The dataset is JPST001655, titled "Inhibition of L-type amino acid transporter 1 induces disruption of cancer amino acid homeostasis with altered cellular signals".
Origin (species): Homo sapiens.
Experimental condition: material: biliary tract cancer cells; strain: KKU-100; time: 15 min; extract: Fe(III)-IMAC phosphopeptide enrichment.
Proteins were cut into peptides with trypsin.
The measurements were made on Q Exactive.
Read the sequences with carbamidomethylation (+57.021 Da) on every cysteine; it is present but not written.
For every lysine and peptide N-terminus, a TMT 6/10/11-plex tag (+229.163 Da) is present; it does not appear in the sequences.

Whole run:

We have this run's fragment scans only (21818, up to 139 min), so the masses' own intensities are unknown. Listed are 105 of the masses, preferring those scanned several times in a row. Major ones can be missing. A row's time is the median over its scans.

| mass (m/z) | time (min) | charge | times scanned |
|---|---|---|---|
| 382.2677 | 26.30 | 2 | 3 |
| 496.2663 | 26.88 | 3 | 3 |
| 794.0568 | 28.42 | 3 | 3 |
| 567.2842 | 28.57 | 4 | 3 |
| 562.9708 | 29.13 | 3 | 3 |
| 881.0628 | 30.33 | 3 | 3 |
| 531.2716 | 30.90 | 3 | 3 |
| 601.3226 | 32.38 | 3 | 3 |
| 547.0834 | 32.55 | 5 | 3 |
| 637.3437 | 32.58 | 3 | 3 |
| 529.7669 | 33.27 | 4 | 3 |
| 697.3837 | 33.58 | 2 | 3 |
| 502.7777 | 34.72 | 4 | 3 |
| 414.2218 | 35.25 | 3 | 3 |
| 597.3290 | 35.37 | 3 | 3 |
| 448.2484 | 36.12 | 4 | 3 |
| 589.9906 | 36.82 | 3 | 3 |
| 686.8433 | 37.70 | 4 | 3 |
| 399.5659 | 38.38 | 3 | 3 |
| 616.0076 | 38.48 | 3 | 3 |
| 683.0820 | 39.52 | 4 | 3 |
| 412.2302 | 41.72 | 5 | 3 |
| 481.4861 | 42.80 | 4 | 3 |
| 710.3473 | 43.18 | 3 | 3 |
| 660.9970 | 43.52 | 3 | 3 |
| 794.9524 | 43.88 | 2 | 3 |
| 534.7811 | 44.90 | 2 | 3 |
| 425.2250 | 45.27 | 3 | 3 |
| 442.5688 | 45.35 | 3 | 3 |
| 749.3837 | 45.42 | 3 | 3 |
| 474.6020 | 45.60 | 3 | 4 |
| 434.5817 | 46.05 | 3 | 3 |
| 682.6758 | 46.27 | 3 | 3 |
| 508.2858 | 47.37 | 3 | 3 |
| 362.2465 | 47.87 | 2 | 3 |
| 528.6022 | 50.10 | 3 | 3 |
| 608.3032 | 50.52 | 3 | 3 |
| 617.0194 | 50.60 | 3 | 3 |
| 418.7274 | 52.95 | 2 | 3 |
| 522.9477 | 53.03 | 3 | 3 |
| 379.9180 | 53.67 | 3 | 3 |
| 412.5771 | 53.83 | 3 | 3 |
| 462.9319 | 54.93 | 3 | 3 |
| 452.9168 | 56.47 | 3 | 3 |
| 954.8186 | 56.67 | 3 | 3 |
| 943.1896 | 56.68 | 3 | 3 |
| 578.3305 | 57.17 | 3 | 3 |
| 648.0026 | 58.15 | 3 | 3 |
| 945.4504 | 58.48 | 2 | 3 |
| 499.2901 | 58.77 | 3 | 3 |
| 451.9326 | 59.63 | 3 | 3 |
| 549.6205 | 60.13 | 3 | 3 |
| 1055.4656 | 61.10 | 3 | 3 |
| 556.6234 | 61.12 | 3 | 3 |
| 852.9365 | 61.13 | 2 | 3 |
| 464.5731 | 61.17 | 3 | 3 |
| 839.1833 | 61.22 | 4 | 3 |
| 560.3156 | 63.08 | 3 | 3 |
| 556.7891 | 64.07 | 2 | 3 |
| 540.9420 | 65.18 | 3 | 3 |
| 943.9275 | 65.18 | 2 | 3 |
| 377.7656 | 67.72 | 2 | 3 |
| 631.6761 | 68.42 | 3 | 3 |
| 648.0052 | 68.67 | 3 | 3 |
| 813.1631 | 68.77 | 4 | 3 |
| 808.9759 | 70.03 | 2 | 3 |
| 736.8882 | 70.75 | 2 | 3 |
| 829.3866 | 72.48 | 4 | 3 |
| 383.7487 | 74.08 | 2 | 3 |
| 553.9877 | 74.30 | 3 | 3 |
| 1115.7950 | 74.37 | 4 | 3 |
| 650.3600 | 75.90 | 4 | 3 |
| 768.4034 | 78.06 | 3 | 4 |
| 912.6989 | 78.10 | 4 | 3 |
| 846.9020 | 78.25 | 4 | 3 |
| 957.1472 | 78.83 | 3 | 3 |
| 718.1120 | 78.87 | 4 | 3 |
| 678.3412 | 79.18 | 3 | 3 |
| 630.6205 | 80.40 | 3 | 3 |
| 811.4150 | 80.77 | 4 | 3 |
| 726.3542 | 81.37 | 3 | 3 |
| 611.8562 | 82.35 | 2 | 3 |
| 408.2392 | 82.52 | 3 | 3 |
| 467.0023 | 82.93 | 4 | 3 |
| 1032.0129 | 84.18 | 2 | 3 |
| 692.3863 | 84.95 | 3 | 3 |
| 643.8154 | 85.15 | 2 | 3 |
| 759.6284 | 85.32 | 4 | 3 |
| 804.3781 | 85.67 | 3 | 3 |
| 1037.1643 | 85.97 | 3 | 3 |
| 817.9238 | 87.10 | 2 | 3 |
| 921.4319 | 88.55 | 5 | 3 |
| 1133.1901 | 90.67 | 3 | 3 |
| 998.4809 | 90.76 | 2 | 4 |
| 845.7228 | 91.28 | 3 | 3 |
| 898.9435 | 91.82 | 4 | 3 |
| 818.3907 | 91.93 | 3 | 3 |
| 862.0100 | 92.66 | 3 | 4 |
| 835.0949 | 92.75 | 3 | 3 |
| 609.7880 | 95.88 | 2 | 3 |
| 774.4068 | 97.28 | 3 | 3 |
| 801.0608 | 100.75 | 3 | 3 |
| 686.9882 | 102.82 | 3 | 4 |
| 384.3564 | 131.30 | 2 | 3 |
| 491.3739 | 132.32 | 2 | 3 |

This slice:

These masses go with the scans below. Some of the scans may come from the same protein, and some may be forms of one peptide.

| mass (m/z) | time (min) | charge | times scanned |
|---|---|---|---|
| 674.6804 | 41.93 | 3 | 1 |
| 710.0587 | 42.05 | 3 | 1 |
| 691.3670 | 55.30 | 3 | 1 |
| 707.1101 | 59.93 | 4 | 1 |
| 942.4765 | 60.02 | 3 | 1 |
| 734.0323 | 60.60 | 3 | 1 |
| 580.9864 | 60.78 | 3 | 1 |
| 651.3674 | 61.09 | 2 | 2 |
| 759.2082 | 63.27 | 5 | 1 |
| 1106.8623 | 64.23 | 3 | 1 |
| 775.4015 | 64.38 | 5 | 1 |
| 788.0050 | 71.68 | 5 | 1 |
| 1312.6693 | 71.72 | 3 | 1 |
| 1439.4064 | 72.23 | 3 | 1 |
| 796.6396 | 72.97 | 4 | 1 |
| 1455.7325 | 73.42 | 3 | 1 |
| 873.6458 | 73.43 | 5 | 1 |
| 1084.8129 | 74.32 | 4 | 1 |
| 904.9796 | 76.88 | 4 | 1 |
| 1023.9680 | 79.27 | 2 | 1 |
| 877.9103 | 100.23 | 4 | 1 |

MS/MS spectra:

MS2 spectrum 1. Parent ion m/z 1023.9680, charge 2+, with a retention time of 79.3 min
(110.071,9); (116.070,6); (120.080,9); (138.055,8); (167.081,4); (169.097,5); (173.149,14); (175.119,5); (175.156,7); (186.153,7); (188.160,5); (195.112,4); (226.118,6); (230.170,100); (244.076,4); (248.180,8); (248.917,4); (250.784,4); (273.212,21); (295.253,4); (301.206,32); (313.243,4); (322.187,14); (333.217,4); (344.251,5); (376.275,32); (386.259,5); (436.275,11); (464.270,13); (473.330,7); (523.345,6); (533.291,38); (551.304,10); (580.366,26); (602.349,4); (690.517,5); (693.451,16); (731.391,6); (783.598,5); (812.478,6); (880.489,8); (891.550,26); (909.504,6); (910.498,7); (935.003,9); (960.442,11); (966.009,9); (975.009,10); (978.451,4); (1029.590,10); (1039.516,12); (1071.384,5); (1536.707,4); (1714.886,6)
What it could be:
  AYS[+79.9663]PTCS[+79.9663]PTLGFK (0.50)
  AYSPT[+79.9663]CS[+79.9663]PTLGFK (0.35)
Assigned peaks (best match): 376.275: y1; 523.345: y2; 580.366: y3; 693.451: y4; 891.550: y6; 301.206: b1; 464.270: b2; 533.291: b3-H3PO4; 731.391: b5-H3PO4; 273.212: a1; 436.275: a2; 120.080: Imm-F; 230.170: tag ion

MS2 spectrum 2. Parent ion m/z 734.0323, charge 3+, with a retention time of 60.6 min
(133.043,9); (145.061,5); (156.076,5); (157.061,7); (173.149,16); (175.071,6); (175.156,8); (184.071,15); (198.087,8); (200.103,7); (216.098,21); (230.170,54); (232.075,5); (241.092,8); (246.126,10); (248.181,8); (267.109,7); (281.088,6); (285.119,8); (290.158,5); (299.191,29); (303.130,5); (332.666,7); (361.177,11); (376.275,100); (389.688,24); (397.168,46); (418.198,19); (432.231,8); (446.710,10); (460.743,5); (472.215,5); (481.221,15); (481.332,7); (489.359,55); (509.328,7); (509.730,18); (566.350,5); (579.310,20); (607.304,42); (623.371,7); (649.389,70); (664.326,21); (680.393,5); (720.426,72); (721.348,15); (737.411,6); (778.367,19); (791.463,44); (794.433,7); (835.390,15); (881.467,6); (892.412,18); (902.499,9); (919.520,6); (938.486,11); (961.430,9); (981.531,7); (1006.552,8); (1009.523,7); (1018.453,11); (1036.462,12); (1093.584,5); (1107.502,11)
What it could be:
  S[+79.9663]PLGGGGGSGASSQAACLK (0.99)
Assigned peaks: 376.275: y1; 489.359: y2; 649.389: y3; 720.426: y4; 791.463: y5; 919.520: y6; 1006.552: y7; 1093.584: y8; 397.168: b1; 607.304: b3; 664.326: b4; 721.348: b5; 778.367: b6; 835.390: b7; 892.412: b8; 1036.462: b10; 1107.502: b11; 902.499: y6-NH3; 509.328: b3-H3PO4; 566.350: b4-H3PO4; 623.371: b5-H3PO4; 680.393: b6-H3PO4; 737.411: b7-H3PO4; 794.433: b8-H3PO4; 881.467: b9-H3PO4; 961.430: b9-H2O; 938.486: b10-H3PO4; 1018.453: b10-H2O; 1009.523: b11-H3PO4; 579.310: a3; 145.061: internal GS; 157.061: internal SS-H2O; 175.071: internal SS; 198.087: internal SQ-H2O; 200.103: internal QA; 216.098: internal SQ; 232.075: internal AC; 285.119: internal SSQ-H2O; 303.130: internal SSQ; 133.043: Imm-C(cam); 230.170: tag ion

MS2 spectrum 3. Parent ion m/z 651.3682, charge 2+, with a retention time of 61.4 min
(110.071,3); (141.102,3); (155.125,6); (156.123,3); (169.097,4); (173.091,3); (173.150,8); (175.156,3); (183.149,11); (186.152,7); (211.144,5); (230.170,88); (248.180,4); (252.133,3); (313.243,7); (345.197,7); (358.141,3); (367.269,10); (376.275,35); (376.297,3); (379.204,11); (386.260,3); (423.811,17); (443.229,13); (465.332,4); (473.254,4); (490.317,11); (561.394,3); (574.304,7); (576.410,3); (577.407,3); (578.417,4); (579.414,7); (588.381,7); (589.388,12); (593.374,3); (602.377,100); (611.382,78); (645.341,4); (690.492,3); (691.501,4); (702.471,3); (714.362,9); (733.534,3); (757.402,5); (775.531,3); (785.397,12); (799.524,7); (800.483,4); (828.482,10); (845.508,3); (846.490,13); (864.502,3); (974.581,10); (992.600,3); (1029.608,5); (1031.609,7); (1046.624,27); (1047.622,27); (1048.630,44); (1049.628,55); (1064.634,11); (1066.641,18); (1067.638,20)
What it could be: unidentified

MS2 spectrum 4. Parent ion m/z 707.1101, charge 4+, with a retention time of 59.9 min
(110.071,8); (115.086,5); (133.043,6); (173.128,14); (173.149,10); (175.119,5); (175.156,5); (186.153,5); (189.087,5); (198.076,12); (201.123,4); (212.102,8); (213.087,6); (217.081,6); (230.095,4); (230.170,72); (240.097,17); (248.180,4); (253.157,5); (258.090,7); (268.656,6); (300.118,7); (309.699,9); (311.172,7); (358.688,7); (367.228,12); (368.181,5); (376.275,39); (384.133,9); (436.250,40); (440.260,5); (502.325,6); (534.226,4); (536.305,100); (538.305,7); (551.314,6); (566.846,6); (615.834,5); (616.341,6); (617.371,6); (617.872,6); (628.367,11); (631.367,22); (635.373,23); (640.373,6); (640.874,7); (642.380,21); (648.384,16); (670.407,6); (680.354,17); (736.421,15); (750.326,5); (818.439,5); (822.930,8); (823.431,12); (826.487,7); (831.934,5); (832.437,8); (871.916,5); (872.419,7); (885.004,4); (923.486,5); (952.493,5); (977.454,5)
What it could be:
  HS[+79.9663]PIKEEPCGSLSETVCK (0.99)
Assigned peaks: 376.275: y1; 536.305: y2; 268.656: y2(2+); 635.373: y3; 736.421: y4; 952.493: y6; 367.228: b1; 534.226: b2; 551.314: b5(2+); 615.834: b6(2+); 680.354: b7(2+); 436.250: b2-H3PO4; 502.325: b5-H3PO4(2+); 566.846: b6-H3PO4(2+); 631.367: b7-H3PO4(2+); 831.934: b11-H3PO4(2+); 871.916: b11-H2O(2+); 173.128: internal SL-CO; 189.087: internal SE-CO; 201.123: internal SL; 217.081: internal SE; 230.095: internal PC-CO; 258.090: internal PC; 826.487: internal PIKEE; 110.071: Imm-H; 133.043: Imm-C(cam); 230.170: tag ion; 616.341: b6(2+) 13C; 832.437: b11-H3PO4(2+) 13C; 872.419: b11-H2O(2+) 13C

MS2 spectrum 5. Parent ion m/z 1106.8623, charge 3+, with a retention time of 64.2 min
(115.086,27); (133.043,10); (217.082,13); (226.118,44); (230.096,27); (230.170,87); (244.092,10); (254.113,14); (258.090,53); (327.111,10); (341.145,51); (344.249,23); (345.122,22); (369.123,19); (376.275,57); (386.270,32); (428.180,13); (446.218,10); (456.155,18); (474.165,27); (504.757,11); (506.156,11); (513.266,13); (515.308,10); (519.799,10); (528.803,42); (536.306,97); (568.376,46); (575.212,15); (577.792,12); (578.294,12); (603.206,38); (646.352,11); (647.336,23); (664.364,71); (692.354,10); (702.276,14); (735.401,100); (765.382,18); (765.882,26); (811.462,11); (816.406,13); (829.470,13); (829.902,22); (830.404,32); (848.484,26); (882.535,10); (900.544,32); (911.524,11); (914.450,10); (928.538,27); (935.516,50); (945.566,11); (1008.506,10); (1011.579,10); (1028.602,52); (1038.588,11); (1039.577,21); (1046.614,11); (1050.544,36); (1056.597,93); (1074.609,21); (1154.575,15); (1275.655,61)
What it could be:
  RISSS[+79.9663]SVQPCSEEVSTPQDSLAQCK (0.35)
  RIS[+79.9663]SSSVQPCSEEVSTPQDSLAQCK (0.30)
  RISS[+79.9663]SSVQPCSEEVSTPQDSLAQCK (0.20)
  RISSSS[+79.9663]VQPCSEEVSTPQDSLAQCK (0.15)
Assigned peaks (best match): 376.275: y1; 536.306: y2; 664.364: y3; 735.401: y4; 848.484: y5; 935.516: y6; 1050.544: y7; 1275.655: y9; 386.270: b1; 1154.575: b8; 577.792: b8(2+); 646.352: y3-H2O; 647.336: y3-NH3; 568.376: b3-H2O; 829.470: b6-H3PO4; 928.538: b7-H3PO4; 1008.506: b7-H2O; 504.757: b7-H2O(2+); 1056.597: b8-H3PO4; 528.803: b8-H3PO4(2+); 765.382: b12-H3PO4(2+); 829.902: b13-H3PO4(2+); 217.082: internal SE; 226.118: internal QP; 230.096: internal PC-CO; 244.092: internal QD; 258.090: internal PC; 327.111: internal PCS-H2O; 341.145: internal PQD; 345.122: internal PCS; 428.180: internal PQDS; 474.165: internal PCSE; 506.156: internal CSEE; 603.206: internal PCSEE; 702.276: internal PCSEEV; 133.043: Imm-C(cam); 230.170: tag ion; 578.294: b8(2+) 13C; 765.882: b12-H3PO4(2+) 13C; 830.404: b13-H3PO4(2+) 13C

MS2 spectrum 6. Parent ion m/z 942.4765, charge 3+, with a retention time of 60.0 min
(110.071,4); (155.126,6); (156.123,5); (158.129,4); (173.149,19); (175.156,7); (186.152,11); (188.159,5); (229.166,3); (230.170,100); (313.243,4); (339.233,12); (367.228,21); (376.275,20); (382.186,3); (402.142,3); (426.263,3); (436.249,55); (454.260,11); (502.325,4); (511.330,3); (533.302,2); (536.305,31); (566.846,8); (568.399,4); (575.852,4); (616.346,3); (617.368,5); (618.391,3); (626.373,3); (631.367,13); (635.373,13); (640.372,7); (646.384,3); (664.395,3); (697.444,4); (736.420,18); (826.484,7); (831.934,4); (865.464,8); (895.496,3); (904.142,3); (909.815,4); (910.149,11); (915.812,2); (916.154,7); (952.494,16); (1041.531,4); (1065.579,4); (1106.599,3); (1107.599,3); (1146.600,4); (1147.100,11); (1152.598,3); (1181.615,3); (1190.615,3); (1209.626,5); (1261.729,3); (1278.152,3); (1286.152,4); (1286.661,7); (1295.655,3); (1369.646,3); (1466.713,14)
The same neutral mass as scan 4, at another charge and at about the same time. Recurring here: scan 4's b1, y1, y2, y3, y4 and y6.
What it could be:
  HS[+79.9663]PIKEEPCGSLSETVCK (0.99)
Assigned peaks: 376.275: y1; 536.305: y2; 635.373: y3; 736.420: y4; 865.464: y5; 952.494: y6; 1065.579: y7; 1209.626: y9; 1466.713: y11; 1041.531: y14(2+); 1146.600: y16(2+); 367.228: b1; 436.249: b2-H3PO4; 646.384: b4-H3PO4; 502.325: b5-H3PO4(2+); 566.846: b6-H3PO4(2+); 1261.729: b7-H3PO4; 631.367: b7-H3PO4(2+); 831.934: b11-H3PO4(2+); 339.233: a1; 909.815: precursor-H3PO4(3+); 402.142: internal PCGS; 568.399: internal PIK; 616.346: internal KEE; 697.444: internal PIKE; 826.484: internal PIKEE; 110.071: Imm-H; 230.170: tag ion; 910.149: precursor-H3PO4(3+) 13C; 1147.100: y16(2+) 13C

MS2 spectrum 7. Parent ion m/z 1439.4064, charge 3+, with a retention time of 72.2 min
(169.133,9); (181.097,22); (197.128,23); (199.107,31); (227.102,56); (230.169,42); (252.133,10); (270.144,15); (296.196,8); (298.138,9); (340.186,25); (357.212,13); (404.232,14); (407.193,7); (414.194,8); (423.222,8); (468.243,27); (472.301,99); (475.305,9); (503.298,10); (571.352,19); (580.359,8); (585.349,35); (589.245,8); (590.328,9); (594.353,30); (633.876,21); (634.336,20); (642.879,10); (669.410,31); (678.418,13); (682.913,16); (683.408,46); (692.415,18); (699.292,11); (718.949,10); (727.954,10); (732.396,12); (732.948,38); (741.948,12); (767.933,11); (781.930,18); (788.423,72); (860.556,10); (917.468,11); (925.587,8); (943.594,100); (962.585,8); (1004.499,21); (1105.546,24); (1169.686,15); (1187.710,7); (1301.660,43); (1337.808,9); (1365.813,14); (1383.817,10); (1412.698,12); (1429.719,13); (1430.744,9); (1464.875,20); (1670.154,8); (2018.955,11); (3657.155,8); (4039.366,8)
What it could be:
  SSVKT[+79.9663]PEPVVPTAPELQPSTSTDQPVTSEPTSQVTR (0.90)
Assigned peaks: 590.328: y5; 788.423: y7; 917.468: y8; 1004.499: y9; 1105.546: y10; 1301.660: y12; 1429.719: y13; 404.232: b2; 503.298: b3; 860.556: b4; 634.336: b7(2+); 732.396: b9(2+); 781.930: b10(2+); 1412.698: y13-NH3; 943.594: b5-H3PO4; 472.301: b5-H3PO4(2+); 1169.686: b7-H3PO4; 585.349: b7-H3PO4(2+); 633.876: b8-H3PO4(2+); 1365.813: b9-H3PO4; 683.408: b9-H3PO4(2+); 1464.875: b10-H3PO4; 732.948: b10-H3PO4(2+); 475.305: a3; 169.133: internal PV-CO; 181.097: internal PT-H2O; 197.128: internal PV; 199.107: internal PT; 227.102: internal PE; 252.133: internal PTA-H2O; 270.144: internal PTA; 296.196: internal PVV; 298.138: internal APE; 340.186: internal PEL; 414.194: internal QPST; 423.222: internal PEPV; 468.243: internal PELQ; 589.245: internal PSTSTD; 230.169: tag ion

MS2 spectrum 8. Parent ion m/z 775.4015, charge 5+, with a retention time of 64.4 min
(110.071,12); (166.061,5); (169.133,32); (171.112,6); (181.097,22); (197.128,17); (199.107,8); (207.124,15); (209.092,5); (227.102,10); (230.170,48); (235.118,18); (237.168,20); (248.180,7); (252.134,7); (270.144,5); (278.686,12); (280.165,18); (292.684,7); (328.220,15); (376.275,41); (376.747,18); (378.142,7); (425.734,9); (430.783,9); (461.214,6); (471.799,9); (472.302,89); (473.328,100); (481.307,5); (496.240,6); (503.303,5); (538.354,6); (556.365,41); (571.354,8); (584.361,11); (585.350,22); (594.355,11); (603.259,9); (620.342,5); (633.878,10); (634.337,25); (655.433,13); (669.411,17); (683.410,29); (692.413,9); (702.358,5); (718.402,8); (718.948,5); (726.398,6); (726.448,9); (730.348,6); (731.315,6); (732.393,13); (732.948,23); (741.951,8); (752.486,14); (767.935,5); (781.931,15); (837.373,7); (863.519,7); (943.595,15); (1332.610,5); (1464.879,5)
What it could be:
  SSVKT[+79.9663]PEPVVPTAPEPHPTTSTDQPVT[+79.9663]PK with an M+1 precursor (0.90)
Assigned peaks: 376.275: y1; 473.328: y2; 237.168: y2(2+); 425.734: y5(2+); 503.303: b3; 430.783: b4(2+); 634.337: b7(2+); 732.393: b9(2+); 781.931: b10(2+); 556.365: y3-H3PO4; 278.686: y3-H3PO4(2+); 655.433: y4-H3PO4; 328.220: y4-H3PO4(2+); 752.486: y5-H3PO4; 376.747: y5-H3PO4(2+); 943.595: b5-H3PO4; 472.302: b5-H3PO4(2+); 585.350: b7-H3PO4(2+); 633.878: b8-H3PO4(2+); 683.410: b9-H3PO4(2+); 1464.879: b10-H3PO4; 732.948: b10-H3PO4(2+); 169.133: internal PV-CO; 171.112: internal PT-CO; 181.097: internal PT-H2O; 197.128: internal PV; 199.107: internal PT; 207.124: internal PH-CO; 209.092: internal PE-H2O; 227.102: internal PE; 235.118: internal PH; 252.134: internal PTA-H2O; 270.144: internal PTA; 378.142: internal PVT[+79.9663]; 461.214: internal PEPH; 496.240: internal PTAPE; 603.259: internal PTTSTD; 110.071: Imm-H; 230.170: tag ion

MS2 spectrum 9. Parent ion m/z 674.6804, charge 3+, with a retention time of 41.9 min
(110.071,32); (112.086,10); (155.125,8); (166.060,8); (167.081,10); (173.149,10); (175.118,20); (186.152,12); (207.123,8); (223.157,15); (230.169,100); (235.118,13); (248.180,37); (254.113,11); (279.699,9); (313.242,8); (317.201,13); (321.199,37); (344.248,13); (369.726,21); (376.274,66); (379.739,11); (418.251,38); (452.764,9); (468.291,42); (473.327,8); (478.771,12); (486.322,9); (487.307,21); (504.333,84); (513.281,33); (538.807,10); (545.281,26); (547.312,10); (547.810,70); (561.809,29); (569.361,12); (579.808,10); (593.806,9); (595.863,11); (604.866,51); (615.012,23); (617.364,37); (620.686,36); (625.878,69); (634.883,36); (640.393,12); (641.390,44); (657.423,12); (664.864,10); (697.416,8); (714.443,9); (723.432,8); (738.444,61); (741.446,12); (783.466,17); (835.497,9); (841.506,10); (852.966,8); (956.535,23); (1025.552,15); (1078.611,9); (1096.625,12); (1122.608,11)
What it could be:
  RSLATM[+15.9949]DS[+79.9663]PPHQK (0.98)
Assigned peaks: 376.274: y1; 504.333: y2; 641.390: y3; 321.199: y3(2+); 738.444: y4; 369.726: y4(2+); 835.497: y5; 418.251: y5(2+); 657.423: b4; 379.739: b5(2+); 486.322: y2-H2O; 487.307: y2-NH3; 452.764: y6-H3PO4(2+); 569.361: b3-NH3; 640.393: b4-NH3; 741.446: b5-NH3; 841.506: b6-CH4SO; 956.535: b7-CH4SO; 545.281: b8-H3PO4(2+); 593.806: b9-H3PO4(2+); 110.071: Imm-H; 112.086: Imm-R-NH3; 230.169: tag ion

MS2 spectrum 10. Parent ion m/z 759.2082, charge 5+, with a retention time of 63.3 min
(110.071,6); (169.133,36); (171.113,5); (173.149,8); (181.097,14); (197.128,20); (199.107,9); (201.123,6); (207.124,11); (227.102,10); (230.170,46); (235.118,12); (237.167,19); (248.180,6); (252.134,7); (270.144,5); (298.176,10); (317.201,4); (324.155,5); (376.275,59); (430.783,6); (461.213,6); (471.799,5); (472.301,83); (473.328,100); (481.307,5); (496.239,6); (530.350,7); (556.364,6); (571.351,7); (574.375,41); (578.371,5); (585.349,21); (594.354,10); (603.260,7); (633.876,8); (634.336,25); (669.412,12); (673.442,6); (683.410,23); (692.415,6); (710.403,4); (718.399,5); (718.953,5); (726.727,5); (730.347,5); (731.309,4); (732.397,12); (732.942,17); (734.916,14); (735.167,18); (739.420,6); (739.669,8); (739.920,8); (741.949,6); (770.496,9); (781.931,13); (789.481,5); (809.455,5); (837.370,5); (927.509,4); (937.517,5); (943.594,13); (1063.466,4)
What it could be:
  SSVKT[+79.9663]PEPVVPTAPEPHPTTSTDQPVTPK (0.85)
Assigned peaks: 376.275: y1; 473.328: y2; 237.167: y2(2+); 574.375: y3; 673.442: y4; 770.496: y5; 317.201: b1; 430.783: b4(2+); 634.336: b7(2+); 732.397: b9(2+); 781.931: b10(2+); 556.364: y3-H2O; 943.594: b5-H3PO4; 472.301: b5-H3PO4(2+); 585.349: b7-H3PO4(2+); 633.876: b8-H3PO4(2+); 683.410: b9-H3PO4(2+); 732.942: b10-H3PO4(2+); 169.133: internal PV-CO; 171.113: internal PT-CO; 181.097: internal PT-H2O; 197.128: internal PV; 199.107: internal PT; 201.123: internal VT; 207.124: internal PH-CO; 227.102: internal PE; 235.118: internal PH; 252.134: internal PTA-H2O; 270.144: internal PTA; 298.176: internal VPT; 324.155: internal PEP; 461.213: internal PEPH; 496.239: internal PTAPE; 603.260: internal PTTSTD; 110.071: Imm-H; 230.170: tag ion

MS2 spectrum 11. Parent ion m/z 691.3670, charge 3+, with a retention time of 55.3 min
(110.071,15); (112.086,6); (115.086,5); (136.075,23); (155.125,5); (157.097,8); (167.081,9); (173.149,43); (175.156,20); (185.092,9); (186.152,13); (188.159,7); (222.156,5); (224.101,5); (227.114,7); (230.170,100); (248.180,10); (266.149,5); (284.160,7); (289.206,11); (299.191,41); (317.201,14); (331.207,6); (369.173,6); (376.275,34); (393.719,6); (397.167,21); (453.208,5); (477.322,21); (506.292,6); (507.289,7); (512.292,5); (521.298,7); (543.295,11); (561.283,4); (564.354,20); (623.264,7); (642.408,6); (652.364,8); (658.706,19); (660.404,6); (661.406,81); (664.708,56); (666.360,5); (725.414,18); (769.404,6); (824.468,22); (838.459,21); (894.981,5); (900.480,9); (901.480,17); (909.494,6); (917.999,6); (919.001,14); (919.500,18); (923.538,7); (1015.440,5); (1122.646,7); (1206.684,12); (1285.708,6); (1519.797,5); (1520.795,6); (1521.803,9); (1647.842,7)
What it could be:
  S[+79.9663]PESRPSVVYPSTK (0.90)
  SPESRPS[+79.9663]VVYPSTK (0.10)
Assigned peaks (best match): 376.275: y1; 477.322: y2; 564.354: y3; 661.406: y4; 331.207: y4(2+); 824.468: y5; 923.538: y6; 1206.684: y9; 725.414: y11(2+); 838.459: y13(2+); 397.167: b1; 623.264: b3; 369.173: a1; 658.706: precursor-H3PO4(3+); 266.149: internal PSV-H2O; 284.160: internal PSV; 112.086: Imm-R-NH3; 136.075: Imm-Y; 230.170: tag ion

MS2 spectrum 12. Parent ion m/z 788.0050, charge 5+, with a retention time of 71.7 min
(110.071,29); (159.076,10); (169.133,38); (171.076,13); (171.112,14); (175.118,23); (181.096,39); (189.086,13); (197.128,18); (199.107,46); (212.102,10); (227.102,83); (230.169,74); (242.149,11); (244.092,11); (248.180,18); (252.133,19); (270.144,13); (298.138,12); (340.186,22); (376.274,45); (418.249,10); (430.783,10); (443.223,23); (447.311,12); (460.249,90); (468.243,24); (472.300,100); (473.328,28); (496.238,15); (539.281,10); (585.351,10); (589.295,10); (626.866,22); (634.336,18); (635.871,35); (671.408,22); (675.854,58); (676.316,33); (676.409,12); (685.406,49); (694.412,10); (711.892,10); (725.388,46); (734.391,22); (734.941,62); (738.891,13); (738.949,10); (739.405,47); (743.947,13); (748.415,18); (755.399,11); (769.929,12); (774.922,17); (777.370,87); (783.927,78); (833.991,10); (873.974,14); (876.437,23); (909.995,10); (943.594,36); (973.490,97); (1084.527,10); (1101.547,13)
What it could be:
  SSVKT[+79.9663]PETVVPTAPELQASASTDQPVTSEPTSR (0.70)
  SS[+79.9663]VKTPETVVPTAPELQASASTDQPVTSEPTSR (0.10)
  S[+79.9663]SVKTPETVVPTAPELQASASTDQPVTSEPTSR (0.05)
Assigned peaks (best match): 175.118: y1; 460.249: y4; 589.295: y5; 777.370: y7; 876.437: y8; 973.490: y9; 1101.547: y10; 430.783: b4(2+); 634.336: b7(2+); 734.391: b9(2+); 783.927: b10(2+); 443.223: y4-NH3; 1084.527: y10-NH3; 943.594: b5-H3PO4; 472.300: b5-H3PO4(2+); 585.351: b7-H3PO4(2+); 635.871: b8-H3PO4(2+); 675.854: b8-H2O(2+); 685.406: b9-H3PO4(2+); 725.388: b9-H2O(2+); 734.941: b10-H3PO4(2+); 774.922: b10-H2O(2+); 833.991: b12-H3PO4(2+); 873.974: b12-H2O(2+); 159.076: internal AS; 169.133: internal VP-CO; 171.076: internal ST-H2O; 171.112: internal PT-CO; 181.096: internal PT-H2O; 189.086: internal ST; 197.128: internal VP; 199.107: internal PT; 227.102: internal PE; 242.149: internal LQ; 244.092: internal DQ; 252.133: internal PTA-H2O; 270.144: internal PTA; 298.138: internal APE; 340.186: internal PEL; 468.243: internal PELQ; 496.238: internal PTAPE; 539.281: internal PELQA; 230.169: tag ion

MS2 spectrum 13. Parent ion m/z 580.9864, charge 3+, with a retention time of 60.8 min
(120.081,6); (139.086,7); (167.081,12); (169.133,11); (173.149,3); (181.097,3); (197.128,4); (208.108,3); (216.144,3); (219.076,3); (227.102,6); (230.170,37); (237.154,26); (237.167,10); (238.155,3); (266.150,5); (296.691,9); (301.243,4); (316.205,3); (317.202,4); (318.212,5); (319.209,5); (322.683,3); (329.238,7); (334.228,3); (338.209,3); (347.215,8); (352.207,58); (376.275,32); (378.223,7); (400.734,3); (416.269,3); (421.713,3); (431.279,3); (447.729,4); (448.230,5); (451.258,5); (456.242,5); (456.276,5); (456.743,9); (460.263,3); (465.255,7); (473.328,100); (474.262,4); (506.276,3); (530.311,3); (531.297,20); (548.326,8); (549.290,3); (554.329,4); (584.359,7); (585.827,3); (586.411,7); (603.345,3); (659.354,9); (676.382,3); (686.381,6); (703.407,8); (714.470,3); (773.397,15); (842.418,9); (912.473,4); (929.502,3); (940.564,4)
What it could be:
  SRFT[+79.9663]PELQPK (0.99)
Assigned peaks: 376.275: y1; 473.328: y2; 237.167: y2(2+); 714.470: y4; 940.564: y6; 317.202: b1; 237.154: b2(2+); 584.359: y3-NH3; 456.276: b2-NH3; 603.345: b3-NH3; 703.407: b4-H3PO4; 352.207: b4-H3PO4(2+); 400.734: b5-H3PO4(2+); 929.502: b6-H3PO4; 465.255: b6-H3PO4(2+); 585.827: b8-H3PO4(2+); 548.326: precursor-H3PO4(3+); 227.102: internal PE; 120.081: Imm-F; 230.170: tag ion

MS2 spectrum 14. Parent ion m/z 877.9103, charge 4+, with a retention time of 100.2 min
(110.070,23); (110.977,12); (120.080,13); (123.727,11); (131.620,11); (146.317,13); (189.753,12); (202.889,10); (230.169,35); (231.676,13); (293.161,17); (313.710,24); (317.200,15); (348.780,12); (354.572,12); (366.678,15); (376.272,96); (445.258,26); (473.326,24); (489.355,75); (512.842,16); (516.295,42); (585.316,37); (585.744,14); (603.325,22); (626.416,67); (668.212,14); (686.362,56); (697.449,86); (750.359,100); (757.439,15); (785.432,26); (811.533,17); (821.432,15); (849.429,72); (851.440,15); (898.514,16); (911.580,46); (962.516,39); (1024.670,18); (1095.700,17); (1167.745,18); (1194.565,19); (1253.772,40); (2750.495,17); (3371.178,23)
What it could be:
  SQASM[+15.9949]VINS[+79.9663]DT[+79.9663]DDEEEVSAALTLAHLK (0.90)
  SQASM[+15.9949]VINS[+79.9663]DTDDEEEVS[+79.9663]AALTLAHLK (0.05)
Assigned peaks (best match): 376.272: y1; 489.355: y2; 626.416: y3; 313.710: y3(2+); 697.449: y4; 911.580: y6; 1024.670: y7; 512.842: y7(2+); 1095.700: y8; 1253.772: y10; 317.200: b1; 445.258: b2; 516.295: b3; 603.325: b4; 750.359: b5; 849.429: b6; 962.516: b7; 585.316: b4-H2O; 686.362: b5-CH4SO; 785.432: b6-CH4SO; 898.514: b7-CH4SO; 821.432: a6; 110.070: Imm-H; 230.169: tag ion

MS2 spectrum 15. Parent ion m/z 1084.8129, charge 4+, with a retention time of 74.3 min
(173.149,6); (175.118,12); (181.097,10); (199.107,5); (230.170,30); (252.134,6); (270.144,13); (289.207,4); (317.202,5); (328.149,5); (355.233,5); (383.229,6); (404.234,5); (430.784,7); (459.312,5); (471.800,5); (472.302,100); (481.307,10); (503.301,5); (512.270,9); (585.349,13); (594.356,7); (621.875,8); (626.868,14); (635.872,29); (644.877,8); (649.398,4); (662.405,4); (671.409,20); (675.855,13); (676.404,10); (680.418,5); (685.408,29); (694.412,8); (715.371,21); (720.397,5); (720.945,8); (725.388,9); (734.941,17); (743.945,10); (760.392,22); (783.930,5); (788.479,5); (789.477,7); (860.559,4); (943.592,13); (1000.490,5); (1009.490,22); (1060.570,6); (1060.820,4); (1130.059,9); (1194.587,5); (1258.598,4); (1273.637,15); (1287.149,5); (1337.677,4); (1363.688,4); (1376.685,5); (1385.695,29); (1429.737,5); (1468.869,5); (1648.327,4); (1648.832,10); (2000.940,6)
What it could be:
  SSVKT[+79.9663]PETVVPTALELQPSTSTDRPVTSEPTSQATR (0.85)
Assigned peaks: 175.118: y1; 760.392: y7; 1273.637: y12; 1429.737: y13; 715.371: y13(2+); 1009.490: y19(2+); 1130.059: y21(2+); 1194.587: y22(2+); 1385.695: y26(2+); 1648.327: y31(2+); 317.202: b1; 404.234: b2; 503.301: b3; 860.559: b4; 430.784: b4(2+); 783.930: b10(2+); 2000.940: y19-NH3; 1000.490: y19-H2O(2+); 1376.685: y26-H2O(2+); 943.592: b5-H3PO4; 472.302: b5-H3PO4(2+); 585.349: b7-H3PO4(2+); 635.872: b8-H3PO4(2+); 675.855: b8-H2O(2+); 685.408: b9-H3PO4(2+); 725.388: b9-H2O(2+); 1468.869: b10-H3PO4; 734.941: b10-H3PO4(2+); 289.207: a1; 181.097: internal PT-H2O; 199.107: internal PT; 252.134: internal PTA-H2O; 270.144: internal PTA; 328.149: internal PET; 383.229: internal PTAL; 512.270: internal PTALE; 230.170: tag ion; 1648.832: y31(2+) 13C

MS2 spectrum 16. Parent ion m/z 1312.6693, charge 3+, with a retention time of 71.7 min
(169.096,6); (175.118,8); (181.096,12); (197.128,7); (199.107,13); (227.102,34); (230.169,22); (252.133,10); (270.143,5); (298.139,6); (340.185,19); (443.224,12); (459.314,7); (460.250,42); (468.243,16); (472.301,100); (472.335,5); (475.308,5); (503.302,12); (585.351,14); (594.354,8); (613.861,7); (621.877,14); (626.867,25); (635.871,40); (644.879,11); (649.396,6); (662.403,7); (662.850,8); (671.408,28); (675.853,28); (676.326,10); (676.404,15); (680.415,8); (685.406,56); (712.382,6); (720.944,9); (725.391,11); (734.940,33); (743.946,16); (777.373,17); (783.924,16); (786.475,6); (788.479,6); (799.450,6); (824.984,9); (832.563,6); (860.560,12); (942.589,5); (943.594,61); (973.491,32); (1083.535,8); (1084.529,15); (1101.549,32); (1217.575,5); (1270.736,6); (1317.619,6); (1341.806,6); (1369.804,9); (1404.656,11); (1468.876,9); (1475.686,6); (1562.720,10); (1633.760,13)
What it could be:
  SSVKT[+79.9663]PETVVPTAPELQASASTDQPVTSEPTSR (0.98)
Assigned peaks: 175.118: y1; 460.250: y4; 676.326: y6; 777.373: y7; 973.491: y9; 1101.549: y10; 1317.619: y12; 1404.656: y13; 1475.686: y14; 1562.720: y15; 1633.760: y16; 503.302: b3; 860.560: b4; 783.924: b10(2+); 443.224: y4-NH3; 1083.535: y10-H2O; 1084.529: y10-NH3; 943.594: b5-H3PO4; 472.301: b5-H3PO4(2+); 585.351: b7-H3PO4(2+); 1270.736: b8-H3PO4; 635.871: b8-H3PO4(2+); 675.853: b8-H2O(2+); 1369.804: b9-H3PO4; 685.406: b9-H3PO4(2+); 725.391: b9-H2O(2+); 1468.876: b10-H3PO4; 734.940: b10-H3PO4(2+); 475.308: a3; 832.563: a4; 169.096: internal AP; 181.096: internal PT-H2O; 197.128: internal VP; 199.107: internal PT; 227.102: internal PE; 252.133: internal PTA-H2O; 270.143: internal PTA; 298.139: internal APE; 340.185: internal PEL; 468.243: internal PELQ; 230.169: tag ion

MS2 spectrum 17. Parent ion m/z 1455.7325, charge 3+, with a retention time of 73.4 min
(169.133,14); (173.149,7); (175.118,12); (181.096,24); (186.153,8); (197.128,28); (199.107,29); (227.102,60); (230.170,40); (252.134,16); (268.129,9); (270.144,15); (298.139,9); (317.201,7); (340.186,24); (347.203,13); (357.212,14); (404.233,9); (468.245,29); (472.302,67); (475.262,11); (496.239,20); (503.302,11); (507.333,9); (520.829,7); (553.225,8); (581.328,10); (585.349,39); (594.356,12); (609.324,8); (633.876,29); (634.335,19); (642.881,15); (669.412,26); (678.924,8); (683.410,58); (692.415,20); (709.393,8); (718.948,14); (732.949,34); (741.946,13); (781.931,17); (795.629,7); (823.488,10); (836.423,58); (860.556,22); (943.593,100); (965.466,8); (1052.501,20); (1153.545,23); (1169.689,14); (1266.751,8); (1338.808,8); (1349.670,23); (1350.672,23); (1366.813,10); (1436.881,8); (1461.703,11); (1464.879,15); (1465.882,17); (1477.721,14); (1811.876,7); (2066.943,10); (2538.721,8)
What it could be:
  SSVKT[+79.9663]PEPVVPTAPELQPSTSTDQPVTSEPTYQATR with an M+1 precursor (0.99)
Assigned peaks: 175.118: y1; 347.203: y3; 475.262: y4; 836.423: y7; 965.466: y8; 1052.501: y9; 1153.545: y10; 1349.670: y12; 1477.721: y13; 317.201: b1; 404.233: b2; 503.302: b3; 860.556: b4; 634.335: b7(2+); 781.931: b10(2+); 943.593: b5-H3PO4; 472.302: b5-H3PO4(2+); 520.829: b6-H3PO4(2+); 1169.689: b7-H3PO4; 585.349: b7-H3PO4(2+); 1266.751: b8-H3PO4; 633.876: b8-H3PO4(2+); 683.410: b9-H3PO4(2+); 1464.879: b10-H3PO4; 732.949: b10-H3PO4(2+); 169.133: internal PV-CO; 181.096: internal PT-H2O; 197.128: internal PV; 199.107: internal PT; 227.102: internal PE; 252.134: internal PTA-H2O; 270.144: internal PTA; 298.139: internal APE; 340.186: internal PEL; 468.245: internal PELQ; 496.239: internal PTAPE; 609.324: internal PTAPEL; 230.170: tag ion; 1350.672: y12 13C; 1465.882: b10-H3PO4 13C

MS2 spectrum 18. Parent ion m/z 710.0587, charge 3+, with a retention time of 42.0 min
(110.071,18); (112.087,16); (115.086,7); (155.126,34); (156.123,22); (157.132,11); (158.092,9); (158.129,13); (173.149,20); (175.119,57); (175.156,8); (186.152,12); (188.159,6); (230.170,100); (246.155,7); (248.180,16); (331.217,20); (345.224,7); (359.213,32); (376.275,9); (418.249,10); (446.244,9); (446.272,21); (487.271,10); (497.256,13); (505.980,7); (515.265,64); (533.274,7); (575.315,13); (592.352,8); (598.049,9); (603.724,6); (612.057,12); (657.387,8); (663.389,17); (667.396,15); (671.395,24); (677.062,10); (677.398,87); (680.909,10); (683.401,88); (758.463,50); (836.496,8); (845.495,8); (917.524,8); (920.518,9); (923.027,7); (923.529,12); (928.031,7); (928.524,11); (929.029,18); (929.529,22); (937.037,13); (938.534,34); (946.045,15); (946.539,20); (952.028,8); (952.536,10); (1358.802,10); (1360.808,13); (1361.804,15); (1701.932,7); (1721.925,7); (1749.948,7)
What it could be:
  ESS[+79.9663]PKKEETVAR (0.99)
Assigned peaks: 175.119: y1; 246.155: y2; 345.224: y3; 446.272: y4; 575.315: y5; 758.463: y9(2+); 505.980: y9(3+); 359.213: b1; 446.244: b2; 158.092: y1-NH3; 836.496: y11-H3PO4(2+); 515.265: b3-H3PO4; 331.217: a1; 418.249: a2; 677.398: precursor-H3PO4(3+); 112.087: Imm-R-NH3; 230.170: tag ion

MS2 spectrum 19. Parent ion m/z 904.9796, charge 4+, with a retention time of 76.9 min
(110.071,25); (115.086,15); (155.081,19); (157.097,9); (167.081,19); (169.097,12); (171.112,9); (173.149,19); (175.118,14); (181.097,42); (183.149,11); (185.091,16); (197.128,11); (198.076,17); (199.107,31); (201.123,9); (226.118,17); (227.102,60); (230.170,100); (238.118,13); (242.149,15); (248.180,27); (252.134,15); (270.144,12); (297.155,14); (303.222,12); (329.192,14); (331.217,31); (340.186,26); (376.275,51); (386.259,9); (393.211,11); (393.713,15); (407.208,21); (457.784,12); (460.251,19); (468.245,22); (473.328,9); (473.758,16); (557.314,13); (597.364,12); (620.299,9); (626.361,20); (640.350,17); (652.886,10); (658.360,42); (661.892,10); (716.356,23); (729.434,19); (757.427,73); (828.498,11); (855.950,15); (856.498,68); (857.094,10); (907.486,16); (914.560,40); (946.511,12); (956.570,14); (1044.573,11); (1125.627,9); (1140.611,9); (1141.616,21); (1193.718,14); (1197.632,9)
What it could be:
  TPETVVPTAPELQISTSTDQPVT[+79.9663]PKPTSR with an M+1 precursor (0.90)
Assigned peaks: 175.118: y1; 460.251: y4; 914.560: y6; 457.784: y6(2+); 331.217: b1; 557.314: b3; 658.360: b4; 757.427: b5; 856.498: b6; 1125.627: b9; 1193.718: y9-H3PO4; 597.364: y9-H3PO4(2+); 640.350: b4-H2O; 303.222: a1; 729.434: a5; 828.498: a6; 252.134: internal PTA-H2O; 270.144: internal PTA; 340.186: internal PEL; 468.245: internal PELQ; 230.170: tag ion

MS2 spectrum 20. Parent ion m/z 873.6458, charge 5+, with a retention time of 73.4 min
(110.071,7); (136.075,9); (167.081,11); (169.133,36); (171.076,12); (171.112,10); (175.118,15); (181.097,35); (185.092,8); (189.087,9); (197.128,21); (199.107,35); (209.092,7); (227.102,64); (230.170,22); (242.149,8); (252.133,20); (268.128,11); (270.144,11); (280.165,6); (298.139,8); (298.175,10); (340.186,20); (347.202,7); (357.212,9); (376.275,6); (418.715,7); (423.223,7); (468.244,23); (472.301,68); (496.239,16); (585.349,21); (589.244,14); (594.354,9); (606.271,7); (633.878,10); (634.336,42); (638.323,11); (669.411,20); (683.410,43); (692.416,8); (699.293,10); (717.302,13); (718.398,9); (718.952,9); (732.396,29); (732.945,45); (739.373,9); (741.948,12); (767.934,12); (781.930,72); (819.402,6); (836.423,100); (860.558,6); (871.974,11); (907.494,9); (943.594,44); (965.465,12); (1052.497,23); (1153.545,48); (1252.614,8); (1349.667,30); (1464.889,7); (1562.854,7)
What it could be:
  SSVKT[+79.9663]PEPVVPTAPELQPSTSTDQPVTSEPTYQATR (0.85)
Assigned peaks: 175.118: y1; 347.202: y3; 638.323: y5; 739.373: y6; 836.423: y7; 418.715: y7(2+); 965.465: y8; 1052.497: y9; 1153.545: y10; 1252.614: y11; 1349.667: y12; 860.558: b4; 634.336: b7(2+); 732.396: b9(2+); 1562.854: b10; 781.930: b10(2+); 819.402: y7-NH3; 943.594: b5-H3PO4; 472.301: b5-H3PO4(2+); 585.349: b7-H3PO4(2+); 633.878: b8-H3PO4(2+); 683.410: b9-H3PO4(2+); 1464.889: b10-H3PO4; 732.945: b10-H3PO4(2+); 871.974: b12-H2O(2+); 907.494: b13-H2O(2+); 167.081: internal PS-H2O; 169.133: internal PV-CO; 171.076: internal ST-H2O; 171.112: internal PT-CO; 181.097: internal PT-H2O; 185.092: internal PS; 189.087: internal ST; 197.128: internal PV; 199.107: internal PT; 209.092: internal PE-H2O; 227.102: internal PE; 242.149: internal LQ; 252.133: internal PTA-H2O; 270.144: internal PTA; 280.165: internal VPT-H2O; 298.139: internal APE; 298.175: internal VPT; 340.186: internal PEL; 423.223: internal PEPV; 468.244: internal PELQ; 496.239: internal PTAPE; 589.244: internal PSTSTD; 136.075: Imm-Y; 230.170: tag ion

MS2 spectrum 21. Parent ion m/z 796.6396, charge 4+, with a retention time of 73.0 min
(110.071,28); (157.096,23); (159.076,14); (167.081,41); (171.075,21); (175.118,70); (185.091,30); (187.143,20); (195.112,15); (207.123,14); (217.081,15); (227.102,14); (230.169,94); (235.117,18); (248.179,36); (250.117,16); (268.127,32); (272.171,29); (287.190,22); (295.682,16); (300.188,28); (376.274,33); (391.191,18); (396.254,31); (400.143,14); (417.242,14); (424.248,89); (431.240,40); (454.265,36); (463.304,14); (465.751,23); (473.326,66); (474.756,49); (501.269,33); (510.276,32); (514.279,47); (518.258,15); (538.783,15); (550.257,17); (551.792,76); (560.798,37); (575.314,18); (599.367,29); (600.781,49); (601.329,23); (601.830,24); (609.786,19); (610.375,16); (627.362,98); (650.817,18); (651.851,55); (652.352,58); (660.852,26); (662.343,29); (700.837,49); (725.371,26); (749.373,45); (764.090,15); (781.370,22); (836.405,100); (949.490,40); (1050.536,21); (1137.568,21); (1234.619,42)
What it could be: unassigned

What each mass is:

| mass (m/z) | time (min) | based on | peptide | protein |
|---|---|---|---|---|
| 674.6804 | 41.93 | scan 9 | RSLATM[+15.9949]DS[+79.9663]PPHQK | MDC1 |
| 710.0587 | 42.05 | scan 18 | ESS[+79.9663]PKKEETVAR | MSL1 |
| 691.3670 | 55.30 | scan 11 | S[+79.9663]PESRPSVVYPSTK (site uncertain) | HELZ |
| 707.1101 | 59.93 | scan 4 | HS[+79.9663]PIKEEPCGSLSETVCK | MSL1 |
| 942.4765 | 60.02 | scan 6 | HS[+79.9663]PIKEEPCGSLSETVCK | MSL1 |
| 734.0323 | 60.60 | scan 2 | S[+79.9663]PLGGGGGSGASSQAACLK | MSL1 |
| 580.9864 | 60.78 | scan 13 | SRFT[+79.9663]PELQPK | MDC1 |
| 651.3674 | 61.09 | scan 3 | unlabelled | - |
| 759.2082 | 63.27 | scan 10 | SSVKT[+79.9663]PEPVVPTAPEPHPTTSTDQPVTPK | MDC1 |
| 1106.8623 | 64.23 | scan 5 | RISSS[+79.9663]SVQPCSEEVSTPQDSLAQCK (site uncertain) | HELZ |
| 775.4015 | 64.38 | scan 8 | SSVKT[+79.9663]PEPVVPTAPEPHPTTSTDQPVT[+79.9663]PK with an M+1 precursor | MDC1 |
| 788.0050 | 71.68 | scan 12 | SSVKT[+79.9663]PETVVPTAPELQASASTDQPVTSEPTSR (site uncertain) | MDC1 |
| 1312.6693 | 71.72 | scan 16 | SSVKT[+79.9663]PETVVPTAPELQASASTDQPVTSEPTSR | MDC1 |
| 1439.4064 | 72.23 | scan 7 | SSVKT[+79.9663]PEPVVPTAPELQPSTSTDQPVTSEPTSQVTR | MDC1 |
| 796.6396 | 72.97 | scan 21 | unlabelled | - |
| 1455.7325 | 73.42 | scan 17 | SSVKT[+79.9663]PEPVVPTAPELQPSTSTDQPVTSEPTYQATR with an M+1 precursor | MDC1 |
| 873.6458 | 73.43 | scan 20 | SSVKT[+79.9663]PEPVVPTAPELQPSTSTDQPVTSEPTYQATR | MDC1 |
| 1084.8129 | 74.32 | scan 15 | SSVKT[+79.9663]PETVVPTALELQPSTSTDRPVTSEPTSQATR | MDC1 |
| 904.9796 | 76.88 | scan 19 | TPETVVPTAPELQISTSTDQPVT[+79.9663]PKPTSR with an M+1 precursor | MDC1 |
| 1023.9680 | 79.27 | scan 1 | AYS[+79.9663]PTCS[+79.9663]PTLGFK (site uncertain) | AHDC1 |
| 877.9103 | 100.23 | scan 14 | SQASM[+15.9949]VINS[+79.9663]DT[+79.9663]DDEEEVSAALTLAHLK (site uncertain) | MDC1 |

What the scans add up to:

- Scans 2, 4, 6 and 18: 3 peptides of Male-specific lethal 1 homolog (MSL1, Q68DK7). These scans cover residues 205-223, 361-378 and 448-459 of its 614 residues.
- Scans 5 and 11: 2 peptides of Probable helicase with zinc finger domain (HELZ, P42694). These scans cover residues 1317-1330 and 1761-1785 of its 1942 residues.
- Scans 7, 8, 9, 10, 12, 13, 14, 15, 16, 17, 19 and 20: 9 peptides of Mediator of DNA damage checkpoint protein 1 (MDC1, Q14676). These scans cover residues 394-420, 1153-1188, 1194-1229, 1235-1270, 1321-1349, 1481-1513, 1604-1632, 1797-1806 and 1813-1825 of its 2089 residues.